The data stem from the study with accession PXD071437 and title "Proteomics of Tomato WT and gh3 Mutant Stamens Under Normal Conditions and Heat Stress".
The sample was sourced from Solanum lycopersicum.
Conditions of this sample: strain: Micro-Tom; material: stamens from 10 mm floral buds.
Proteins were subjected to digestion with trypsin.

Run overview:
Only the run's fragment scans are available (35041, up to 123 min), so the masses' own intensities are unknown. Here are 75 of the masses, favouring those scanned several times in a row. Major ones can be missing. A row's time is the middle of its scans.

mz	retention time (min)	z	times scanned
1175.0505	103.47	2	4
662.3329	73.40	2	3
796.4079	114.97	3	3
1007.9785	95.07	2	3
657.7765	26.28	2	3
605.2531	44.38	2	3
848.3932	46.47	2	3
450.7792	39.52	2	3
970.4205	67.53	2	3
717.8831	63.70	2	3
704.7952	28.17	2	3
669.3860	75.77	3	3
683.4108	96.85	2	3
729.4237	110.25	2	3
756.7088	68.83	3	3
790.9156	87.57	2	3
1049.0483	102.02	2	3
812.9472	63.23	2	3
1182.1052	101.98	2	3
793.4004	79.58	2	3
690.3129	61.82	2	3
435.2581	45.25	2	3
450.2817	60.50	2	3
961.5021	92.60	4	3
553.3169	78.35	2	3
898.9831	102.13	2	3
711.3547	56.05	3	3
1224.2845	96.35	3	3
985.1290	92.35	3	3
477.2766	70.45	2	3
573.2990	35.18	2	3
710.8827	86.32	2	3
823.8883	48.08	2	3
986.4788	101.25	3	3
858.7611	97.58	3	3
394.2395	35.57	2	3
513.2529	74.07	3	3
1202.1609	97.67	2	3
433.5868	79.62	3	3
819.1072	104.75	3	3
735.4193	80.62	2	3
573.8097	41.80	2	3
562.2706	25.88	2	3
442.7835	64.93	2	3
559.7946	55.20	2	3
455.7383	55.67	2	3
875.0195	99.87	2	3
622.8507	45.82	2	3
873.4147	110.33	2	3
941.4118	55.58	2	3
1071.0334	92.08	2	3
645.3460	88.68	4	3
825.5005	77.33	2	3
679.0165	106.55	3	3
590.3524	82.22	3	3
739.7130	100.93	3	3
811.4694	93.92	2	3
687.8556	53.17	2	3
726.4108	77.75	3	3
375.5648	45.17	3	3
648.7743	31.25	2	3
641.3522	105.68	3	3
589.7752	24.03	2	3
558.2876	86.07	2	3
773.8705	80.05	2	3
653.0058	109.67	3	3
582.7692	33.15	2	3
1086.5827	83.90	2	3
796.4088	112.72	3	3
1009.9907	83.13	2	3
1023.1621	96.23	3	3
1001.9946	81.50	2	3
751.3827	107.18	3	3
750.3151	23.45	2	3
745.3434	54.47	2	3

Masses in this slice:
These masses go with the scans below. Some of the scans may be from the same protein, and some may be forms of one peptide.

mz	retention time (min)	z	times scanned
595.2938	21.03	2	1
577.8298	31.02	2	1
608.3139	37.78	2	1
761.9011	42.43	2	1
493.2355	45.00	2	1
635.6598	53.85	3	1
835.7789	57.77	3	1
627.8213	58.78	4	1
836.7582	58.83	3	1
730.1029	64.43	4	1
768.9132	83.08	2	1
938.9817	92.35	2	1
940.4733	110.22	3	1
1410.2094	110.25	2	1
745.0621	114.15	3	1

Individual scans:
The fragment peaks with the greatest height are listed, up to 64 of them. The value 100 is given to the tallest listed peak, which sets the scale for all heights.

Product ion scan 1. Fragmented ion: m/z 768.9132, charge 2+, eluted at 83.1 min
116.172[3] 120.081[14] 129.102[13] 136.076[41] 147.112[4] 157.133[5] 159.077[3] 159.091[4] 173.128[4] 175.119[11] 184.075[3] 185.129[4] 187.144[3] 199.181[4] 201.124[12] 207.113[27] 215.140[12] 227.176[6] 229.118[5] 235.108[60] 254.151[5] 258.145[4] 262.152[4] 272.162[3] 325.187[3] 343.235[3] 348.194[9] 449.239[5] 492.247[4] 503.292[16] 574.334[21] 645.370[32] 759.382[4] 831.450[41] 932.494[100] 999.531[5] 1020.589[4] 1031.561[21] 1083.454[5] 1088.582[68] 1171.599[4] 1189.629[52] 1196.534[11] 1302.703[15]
Marked peaks:
  175.119 y1
  262.152 y2
  503.292 y5
  574.334 y6
  645.370 y7
  831.450 y8
  932.494 y9
  1031.561 y10
  1088.582 y11
  1189.629 y12
  1302.703 y13
  235.108 b2
  348.194 b3
  449.239 b4
  207.113 a2
  157.133 int. AL-CO
  159.077 int. TG
  173.128 int. VT-CO
  185.129 int. AL
  187.144 int. LT-CO
  201.124 int. VT
  215.140 int. LT
  254.151 int. LTG-H2O
  258.145 int. TGV
  272.162 int. LTG
  136.076 Y immonium
  159.091 W immonium
Hits:
1. YALTGVTWAAGALSR 99%
Source protein: RRM domain-containing protein (LOC101245856, A0A3Q7H1V1)

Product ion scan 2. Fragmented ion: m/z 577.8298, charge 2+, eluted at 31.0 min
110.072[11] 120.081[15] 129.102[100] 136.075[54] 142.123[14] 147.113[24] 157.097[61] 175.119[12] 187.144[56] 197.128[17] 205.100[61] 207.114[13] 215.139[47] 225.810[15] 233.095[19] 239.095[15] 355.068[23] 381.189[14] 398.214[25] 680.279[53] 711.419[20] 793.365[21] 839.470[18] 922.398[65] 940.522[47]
Marked peaks:
  147.113 y1
  398.214 y3
  711.419 y6
  839.470 y8
  940.522 y9
  215.139 b2
  129.102 y1-H2O
  381.189 y3-NH3
  197.128 b2-H2O
  187.144 a2
  110.072 H immonium
Hits:
1. ITTGATIVNHK 99%
Source protein: RRM domain-containing protein (LOC101245856, A0A3Q7H1V1)

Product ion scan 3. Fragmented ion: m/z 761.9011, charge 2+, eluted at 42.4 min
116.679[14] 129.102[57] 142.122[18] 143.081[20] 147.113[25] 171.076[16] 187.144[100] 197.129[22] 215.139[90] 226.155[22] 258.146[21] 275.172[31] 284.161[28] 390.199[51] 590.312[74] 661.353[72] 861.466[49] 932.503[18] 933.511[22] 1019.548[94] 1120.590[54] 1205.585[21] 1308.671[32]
Marked peaks:
  147.113 y1
  275.172 y2
  390.199 y3
  590.312 y5
  661.353 y6
  861.466 y8
  932.503 y9
  1019.548 y10
  1120.590 y11
  1308.671 y13
  215.139 b2
  129.102 y1-H2O
  258.146 y2-NH3
  197.129 b2-H2O
  284.161 b3-H2O
  187.144 a2
Hits:
1. ITSTTSATVASIDQK 99%
Source protein: RRM domain-containing protein (LOC101245856, A0A3Q7H1V1)

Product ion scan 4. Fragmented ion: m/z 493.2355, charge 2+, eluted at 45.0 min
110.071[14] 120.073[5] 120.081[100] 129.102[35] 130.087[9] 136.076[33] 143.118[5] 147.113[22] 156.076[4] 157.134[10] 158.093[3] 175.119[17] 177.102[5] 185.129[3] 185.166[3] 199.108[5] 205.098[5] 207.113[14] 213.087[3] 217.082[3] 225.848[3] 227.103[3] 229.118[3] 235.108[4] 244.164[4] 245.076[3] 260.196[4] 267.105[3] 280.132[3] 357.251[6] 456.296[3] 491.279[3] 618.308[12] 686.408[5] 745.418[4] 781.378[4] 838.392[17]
Marked peaks:
  147.113 y1
  260.196 y2
  618.308 y5
  781.378 y6
  838.392 y7
  205.098 b2
  129.102 y1-H2O
  130.087 y1-NH3
  177.102 a2
  217.082 int. DE-CO
  245.076 int. DE
  120.081 F immonium
  136.076 Y immonium
Hits:
1. FGYNDEIK 99%
Source protein: Miro domain-containing protein (LOC101255430, A0A3Q7I400)

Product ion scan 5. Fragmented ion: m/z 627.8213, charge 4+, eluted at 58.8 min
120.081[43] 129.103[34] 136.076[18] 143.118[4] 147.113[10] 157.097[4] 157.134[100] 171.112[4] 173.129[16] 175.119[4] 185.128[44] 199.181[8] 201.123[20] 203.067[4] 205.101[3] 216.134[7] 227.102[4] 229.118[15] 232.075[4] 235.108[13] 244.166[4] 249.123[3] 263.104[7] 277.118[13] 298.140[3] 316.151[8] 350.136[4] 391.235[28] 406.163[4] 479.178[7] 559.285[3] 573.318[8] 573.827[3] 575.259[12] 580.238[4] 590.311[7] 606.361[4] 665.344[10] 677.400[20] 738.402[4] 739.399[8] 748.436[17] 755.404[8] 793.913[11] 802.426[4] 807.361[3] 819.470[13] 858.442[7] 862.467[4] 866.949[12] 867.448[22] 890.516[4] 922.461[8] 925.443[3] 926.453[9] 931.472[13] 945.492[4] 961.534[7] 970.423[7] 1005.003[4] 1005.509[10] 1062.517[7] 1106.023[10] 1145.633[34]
Marked peaks:
  147.113 y1
  391.235 y3
  606.361 y5
  677.400 y6
  748.436 y7
  819.470 y8
  890.516 y9
  1145.633 y12
  573.318 y12++
  738.402 y15++
  802.426 y16++
  866.949 y17++
  931.472 y18++
  1005.003 y19++
  1062.517 y20++
  1106.023 y21++
  185.128 b2
  129.103 y1-H2O
  793.913 y16-NH3++
  858.442 y17-NH3++
  922.461 y18-H2O++
  157.134 a2
  173.129 int. IS-CO
  201.123 int. IS
  203.067 int. SD
  216.134 int. SK
  235.108 int. DF-CO
  249.123 int. FE-CO
  263.104 int. DF
  277.118 int. FE
  298.140 int. ISD-H2O
  316.151 int. ISD
  350.136 int. SDF
  406.163 int. FEE
  479.178 int. SDFE
  120.081 F immonium
  867.448 y17++ isotope
  1005.509 y19++ isotope
Hits:
1. AIISDFEEQDSKPSAAAAASKPFK 99%
Source protein: CS domain-containing protein (LOC101255475, A0A3Q7FN48)

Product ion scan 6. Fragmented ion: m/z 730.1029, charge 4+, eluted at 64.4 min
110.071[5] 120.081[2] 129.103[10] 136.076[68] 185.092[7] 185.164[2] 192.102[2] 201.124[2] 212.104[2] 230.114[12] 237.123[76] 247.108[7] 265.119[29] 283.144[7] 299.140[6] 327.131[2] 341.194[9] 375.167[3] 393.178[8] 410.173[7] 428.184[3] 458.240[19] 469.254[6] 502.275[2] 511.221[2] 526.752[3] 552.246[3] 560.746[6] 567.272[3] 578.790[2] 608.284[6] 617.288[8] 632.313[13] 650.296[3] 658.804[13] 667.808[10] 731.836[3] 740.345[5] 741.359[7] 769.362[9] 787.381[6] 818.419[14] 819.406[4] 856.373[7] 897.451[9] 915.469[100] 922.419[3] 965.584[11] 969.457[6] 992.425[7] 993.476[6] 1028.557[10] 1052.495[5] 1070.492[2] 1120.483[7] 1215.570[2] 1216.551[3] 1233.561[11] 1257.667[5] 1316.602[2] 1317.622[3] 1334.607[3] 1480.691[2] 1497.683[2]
Marked peaks:
  341.194 y3
  469.254 y4
  632.313 y5
  818.419 y7
  915.469 y8
  458.240 y8++
  1028.557 y9
  1257.667 y11
  265.119 b2
  992.425 b8
  1120.483 b9
  560.746 b9++
  1233.561 b10
  617.288 b10++
  1334.607 b11
  667.808 b11++
  1497.683 b12
  1317.622 b22++
  129.103 y1-H2O
  897.451 y8-H2O
  247.108 b2-H2O
  1215.570 b10-H2O
  1216.551 b10-NH3
  608.284 b10-H2O++
  1316.602 b11-H2O
  658.804 b11-H2O++
  740.345 b12-H2O++
  237.123 a2
  185.092 int. PS
  212.104 int. TQ-H2O
  230.114 int. TQ
  375.167 int. YTQ-H2O
  393.178 int. YTQ
  410.173 int. TYY-H2O
  428.184 int. TYY
  110.071 H immonium
  136.076 Y immonium
Hits:
1. TYANYHNQQITYYTQIPSVYQGHK 99%
Source protein: Late embryogenesis abundant protein LEA-2 subgroup domain-containing protein (LOC101249693, A0A3Q7ILU1)

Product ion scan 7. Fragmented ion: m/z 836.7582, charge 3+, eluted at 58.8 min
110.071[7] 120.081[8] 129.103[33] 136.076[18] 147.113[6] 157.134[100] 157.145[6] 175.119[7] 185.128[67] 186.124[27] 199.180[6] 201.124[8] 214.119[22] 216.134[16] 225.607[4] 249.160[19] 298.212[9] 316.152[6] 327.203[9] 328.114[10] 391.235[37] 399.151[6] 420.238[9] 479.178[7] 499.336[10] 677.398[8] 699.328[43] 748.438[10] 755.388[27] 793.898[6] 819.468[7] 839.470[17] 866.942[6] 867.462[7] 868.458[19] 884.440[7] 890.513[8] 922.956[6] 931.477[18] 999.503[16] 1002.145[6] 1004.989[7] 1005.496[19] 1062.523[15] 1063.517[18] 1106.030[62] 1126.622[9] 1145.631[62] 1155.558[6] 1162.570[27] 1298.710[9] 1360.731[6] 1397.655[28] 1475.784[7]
The same neutral mass as scan 5, in a different charge state and at about the same time. Recurring here: that scan's y8, y9, y12, y17++, y18++, y19++, y20++ and y21++.
Marked peaks:
  147.113 y1
  391.235 y3
  677.398 y6
  748.438 y7
  819.468 y8
  890.513 y9
  1145.631 y12
  1475.784 y15
  866.942 y17++
  931.477 y18++
  1004.989 y19++
  1062.523 y20++
  1106.030 y21++
  1162.570 y22++
  185.128 b2
  298.212 b3
  129.103 y1-H2O
  793.898 y16-NH3++
  922.956 y18-NH3++
  157.134 a2
  201.124 int. IS
  214.119 int. AAA
  216.134 int. SK
  316.152 int. ISD
  479.178 int. SDFE
  120.081 F immonium
Hits:
1. AIISDFEEQDSKPSAAAAASKPFK 99%
Source protein: CS domain-containing protein (LOC101255475, A0A3Q7FN48)

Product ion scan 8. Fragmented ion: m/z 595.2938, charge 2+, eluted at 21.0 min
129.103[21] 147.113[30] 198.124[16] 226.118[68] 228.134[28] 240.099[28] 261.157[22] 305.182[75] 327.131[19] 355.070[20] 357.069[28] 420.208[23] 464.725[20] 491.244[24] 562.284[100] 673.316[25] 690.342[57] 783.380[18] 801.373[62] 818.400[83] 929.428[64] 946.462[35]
Marked peaks:
  147.113 y1
  305.182 y3
  420.208 y4
  491.244 y5
  562.284 y6
  690.342 y7
  818.400 y8
  946.462 y9
  129.103 y1-H2O
  673.316 y7-NH3
  801.373 y8-NH3
  929.428 y9-NH3
  464.725 y9-H2O++
  226.118 b3-H2O
  228.134 int. VQ
Hits:
1. GSVQQQAADSAK 99%
Source protein: RRM domain-containing protein (LOC101245856, A0A3Q7H1V1)

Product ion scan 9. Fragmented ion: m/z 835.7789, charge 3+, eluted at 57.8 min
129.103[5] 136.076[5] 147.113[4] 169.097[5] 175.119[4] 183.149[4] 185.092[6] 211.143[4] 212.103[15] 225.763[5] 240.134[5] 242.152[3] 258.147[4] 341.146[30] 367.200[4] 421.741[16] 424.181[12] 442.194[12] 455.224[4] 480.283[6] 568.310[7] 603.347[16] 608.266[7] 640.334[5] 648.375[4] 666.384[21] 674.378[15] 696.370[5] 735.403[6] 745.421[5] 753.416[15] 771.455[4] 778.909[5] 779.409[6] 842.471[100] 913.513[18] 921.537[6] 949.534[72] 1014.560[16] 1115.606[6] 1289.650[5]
Marked peaks:
  147.113 y1
  603.347 y6
  674.378 y7
  745.421 y8
  842.471 y9
  421.741 y9++
  913.513 y10
  1014.560 y11
  1115.606 y12
  778.909 y16++
  211.143 b2
  480.283 b5
  666.384 b7
  753.416 b8
  949.534 b10
  129.103 y1-H2O
  258.147 y2-NH3
  648.375 b7-H2O
  735.403 b8-H2O
  183.149 a2
  921.537 a10
  169.097 int. AP
  185.092 int. SP
  212.103 int. PN
  240.134 int. APA
  242.152 int. IQ
  341.146 int. PNE
  367.200 int. PPTA
  442.194 int. PNET
  455.224 int. PAAGSA
  779.409 y16++ isotope
Hits:
1. LPPTASVSPVPNETTTAPAAGSAIQK 99%
Source protein: RRM domain-containing protein (LOC101245856, A0A3Q7H1V1)

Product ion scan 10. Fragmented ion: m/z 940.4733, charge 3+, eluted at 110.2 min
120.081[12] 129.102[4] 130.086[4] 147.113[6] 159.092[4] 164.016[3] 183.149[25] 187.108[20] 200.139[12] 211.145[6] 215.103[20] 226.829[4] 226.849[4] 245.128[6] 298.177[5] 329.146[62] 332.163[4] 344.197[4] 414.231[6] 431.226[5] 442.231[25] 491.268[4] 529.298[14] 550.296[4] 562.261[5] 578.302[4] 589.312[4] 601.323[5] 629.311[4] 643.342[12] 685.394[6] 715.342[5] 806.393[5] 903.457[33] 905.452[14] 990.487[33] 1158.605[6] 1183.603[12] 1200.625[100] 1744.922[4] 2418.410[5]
Marked peaks:
  147.113 y1
  529.298 y5
  643.342 y6
  903.457 y8
  990.487 y9
  1200.625 y11
  215.103 b2
  329.146 b3
  442.231 b4
  715.342 b6
  129.102 y1-H2O
  130.086 y1-NH3
  1183.603 y11-NH3
  187.108 a2
  183.149 int. PI-CO
  211.145 int. PI
  245.128 int. PF
  298.177 int. PIS
  332.163 int. SPF
  344.197 int. PFV
  431.226 int. SPFV
  491.268 int. PFVF
  578.302 int. PFVFS
  120.081 F immonium
  159.092 W immonium
Hits:
1. DVNIWSPFVFSNNVPISPYNGPDLK 90%
Source protein: Late embryogenesis abundant protein LEA-2 subgroup domain-containing protein (LOC101249693, A0A3Q7ILU1)

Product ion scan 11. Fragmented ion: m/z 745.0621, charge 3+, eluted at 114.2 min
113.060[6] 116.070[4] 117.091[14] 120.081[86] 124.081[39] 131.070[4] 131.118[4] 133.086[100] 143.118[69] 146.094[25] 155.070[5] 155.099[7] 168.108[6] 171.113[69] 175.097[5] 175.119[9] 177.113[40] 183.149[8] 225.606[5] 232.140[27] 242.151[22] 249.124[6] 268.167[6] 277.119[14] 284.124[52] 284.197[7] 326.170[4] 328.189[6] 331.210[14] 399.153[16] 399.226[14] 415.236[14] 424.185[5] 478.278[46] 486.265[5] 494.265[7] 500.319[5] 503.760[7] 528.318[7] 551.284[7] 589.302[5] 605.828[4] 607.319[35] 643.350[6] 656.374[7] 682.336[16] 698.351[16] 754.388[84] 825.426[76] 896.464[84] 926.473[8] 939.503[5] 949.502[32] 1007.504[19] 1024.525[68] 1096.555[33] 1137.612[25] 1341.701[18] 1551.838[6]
Marked peaks:
  175.119 y1
  232.140 y2
  331.210 y3
  478.278 y4
  607.319 y5
  754.388 y6
  825.426 y7
  896.464 y8
  1024.525 y9
  1137.612 y10
  1341.701 y12
  1551.838 y14
  171.113 b2
  284.197 b3
  399.226 b4
  682.336 b7
  949.502 b10
  1096.555 b11
  589.302 y5-H2O
  1007.504 y9-NH3
  503.760 y9-H2O++
  143.118 a2
  242.151 int. LQ
  249.124 int. FE-CO
  268.167 int. PLG
  277.119 int. FE
  284.124 int. DPA
  326.170 int. LDP
  328.189 int. VLD
  399.153 int. DPAD
  415.236 int. PLGF
  424.185 int. FEF
  494.265 int. PADPL
  528.318 int. PLGFL
  551.284 int. PADPLG
  656.374 int. PLGFLQ
  120.081 F immonium
Hits:
1. AVLDPADPLGFLQAAFEFVGR 99%
Source protein: CS domain-containing protein (LOC101255475, A0A3Q7FN48)

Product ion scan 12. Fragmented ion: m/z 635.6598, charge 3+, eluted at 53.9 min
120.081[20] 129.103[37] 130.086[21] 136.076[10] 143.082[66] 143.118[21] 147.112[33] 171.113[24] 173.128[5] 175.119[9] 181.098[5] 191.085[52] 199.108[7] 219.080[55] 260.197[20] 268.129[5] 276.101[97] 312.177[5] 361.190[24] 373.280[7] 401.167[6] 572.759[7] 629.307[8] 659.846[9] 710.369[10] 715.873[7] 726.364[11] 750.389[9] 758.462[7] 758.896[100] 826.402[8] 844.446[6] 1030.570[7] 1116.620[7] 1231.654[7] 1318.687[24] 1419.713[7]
Marked peaks:
  147.112 y1
  260.197 y2
  373.280 y3
  1116.620 y9
  1231.654 y10
  1318.687 y11
  659.846 y11++
  710.369 y12++
  758.896 y13++
  219.080 b2
  276.101 b3
  129.103 y1-H2O
  130.086 y1-NH3
  750.389 y13-NH3++
  191.085 a2
  143.118 int. GL-CO
  171.113 int. GL
  181.098 int. PT-H2O
  199.108 int. PT
  401.167 int. PTSD
Hits:
1. SMGLPTSDETQKQEILK 99%
Source protein: CS domain-containing protein (LOC101255475, A0A3Q7FN48)

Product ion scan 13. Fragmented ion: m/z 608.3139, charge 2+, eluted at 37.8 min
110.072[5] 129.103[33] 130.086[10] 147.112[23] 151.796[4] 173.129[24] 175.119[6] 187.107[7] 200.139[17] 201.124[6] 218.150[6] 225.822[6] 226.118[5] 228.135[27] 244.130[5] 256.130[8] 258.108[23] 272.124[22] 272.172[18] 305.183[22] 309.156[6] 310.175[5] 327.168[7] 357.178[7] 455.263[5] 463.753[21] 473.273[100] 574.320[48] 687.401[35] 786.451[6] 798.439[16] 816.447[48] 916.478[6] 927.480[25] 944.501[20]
Marked peaks:
  147.112 y1
  218.150 y2
  305.183 y3
  473.273 y5
  574.320 y6
  687.401 y7
  816.447 y8
  944.501 y9
  272.124 b3
  129.103 y1-H2O
  130.086 y1-NH3
  200.139 y2-H2O
  201.124 y2-NH3
  455.263 y5-H2O
  798.439 y8-H2O
  927.480 y9-NH3
  463.753 y9-H2O++
  244.130 a3
  228.135 int. VQ
  256.130 int. PAS
  258.108 int. QE
  327.168 int. PASA
  357.178 int. VQE
Hits:
1. GDVQELTPASAK 99%
Source protein: RRM domain-containing protein (LOC101245856, A0A3Q7H1V1)

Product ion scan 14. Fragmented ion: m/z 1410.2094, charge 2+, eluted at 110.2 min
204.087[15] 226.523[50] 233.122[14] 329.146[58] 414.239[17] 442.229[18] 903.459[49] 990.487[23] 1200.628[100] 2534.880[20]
The same neutral mass as scan 10, in a different charge state and at about the same time. The peaks in common include scan 10's b3, b4, y8, y9 and y11.
Marked peaks:
  903.459 y8
  990.487 y9
  1200.628 y11
  329.146 b3
  442.229 b4
Hits:
1. DVNIWSPFVFSNNVPISPYNGPDLK 60%
2. other 40%
Source protein: Late embryogenesis abundant protein LEA-2 subgroup domain-containing protein (LOC101249693, A0A3Q7ILU1), if the peptide is right

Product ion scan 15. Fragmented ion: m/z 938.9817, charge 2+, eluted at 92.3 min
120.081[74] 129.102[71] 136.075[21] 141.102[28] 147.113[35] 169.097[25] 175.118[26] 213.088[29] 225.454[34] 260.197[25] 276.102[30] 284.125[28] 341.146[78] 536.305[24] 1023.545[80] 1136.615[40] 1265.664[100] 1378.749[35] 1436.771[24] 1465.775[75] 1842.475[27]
Marked peaks:
  147.113 y1
  260.197 y2
  536.305 y4
  1023.545 y9
  1136.615 y10
  1265.664 y11
  1378.749 y12
  1465.775 y13
  169.097 b2
  284.125 b3
  129.102 y1-H2O
  141.102 a2
  213.088 int. PD
  341.146 int. PDQ
  120.081 F immonium
Hits:
1. APDQSLELTSEAVEFLK 99%
Source protein: Miro domain-containing protein (LOC101255430, A0A3Q7I400)

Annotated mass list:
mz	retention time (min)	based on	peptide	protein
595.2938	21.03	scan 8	GSVQQQAADSAK	RRM domain-containing protein (A0A3Q7H1V1)
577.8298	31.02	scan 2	ITTGATIVNHK	RRM domain-containing protein (A0A3Q7H1V1)
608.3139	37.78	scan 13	GDVQELTPASAK	RRM domain-containing protein (A0A3Q7H1V1)
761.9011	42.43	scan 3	ITSTTSATVASIDQK	RRM domain-containing protein (A0A3Q7H1V1)
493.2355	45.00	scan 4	FGYNDEIK	Miro domain-containing protein (A0A3Q7I400)
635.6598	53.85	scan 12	SMGLPTSDETQKQEILK	CS domain-containing protein (A0A3Q7FN48)
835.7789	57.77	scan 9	LPPTASVSPVPNETTTAPAAGSAIQK	RRM domain-containing protein (A0A3Q7H1V1)
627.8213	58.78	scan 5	AIISDFEEQDSKPSAAAAASKPFK	CS domain-containing protein (A0A3Q7FN48)
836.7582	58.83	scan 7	AIISDFEEQDSKPSAAAAASKPFK	CS domain-containing protein (A0A3Q7FN48)
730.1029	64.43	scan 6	TYANYHNQQITYYTQIPSVYQGHK	Late embryogenesis abundant protein LEA-2 subgroup domain-containing protein (A0A3Q7ILU1)
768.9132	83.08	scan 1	YALTGVTWAAGALSR	RRM domain-containing protein (A0A3Q7H1V1)
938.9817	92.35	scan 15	APDQSLELTSEAVEFLK	Miro domain-containing protein (A0A3Q7I400)
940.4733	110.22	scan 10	DVNIWSPFVFSNNVPISPYNGPDLK	Late embryogenesis abundant protein LEA-2 subgroup domain-containing protein (A0A3Q7ILU1)
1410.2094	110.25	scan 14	DVNIWSPFVFSNNVPISPYNGPDLK (uncertain)	Late embryogenesis abundant protein LEA-2 subgroup domain-containing protein (A0A3Q7ILU1), if the peptide is right
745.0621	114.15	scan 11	AVLDPADPLGFLQAAFEFVGR	CS domain-containing protein (A0A3Q7FN48)

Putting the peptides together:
- Scans 1, 2, 3, 8, 9 and 13: 6 peptides of RRM domain-containing protein (LOC101245856, A0A3Q7H1V1). These scans cover residues 81-106, 138-152, 159-169, 206-220 and 259-282 of its 364 residues.
- Scans 4 and 15: 2 peptides of Miro domain-containing protein (LOC101255430, A0A3Q7I400). These scans cover residues 283-290 and 303-319 of its 378 residues.
- Scans 5, 7, 11 and 12: 3 peptides of CS domain-containing protein (LOC101255475, A0A3Q7FN48). These scans cover residues 2-46 and 269-285 of its 302 residues.
- Scans 6 and 10: 2 peptides of Late embryogenesis abundant protein LEA-2 subgroup domain-containing protein (LOC101249693, A0A3Q7ILU1). These scans cover residues 93-141 of its 211 residues. Scan 14 may belong here too.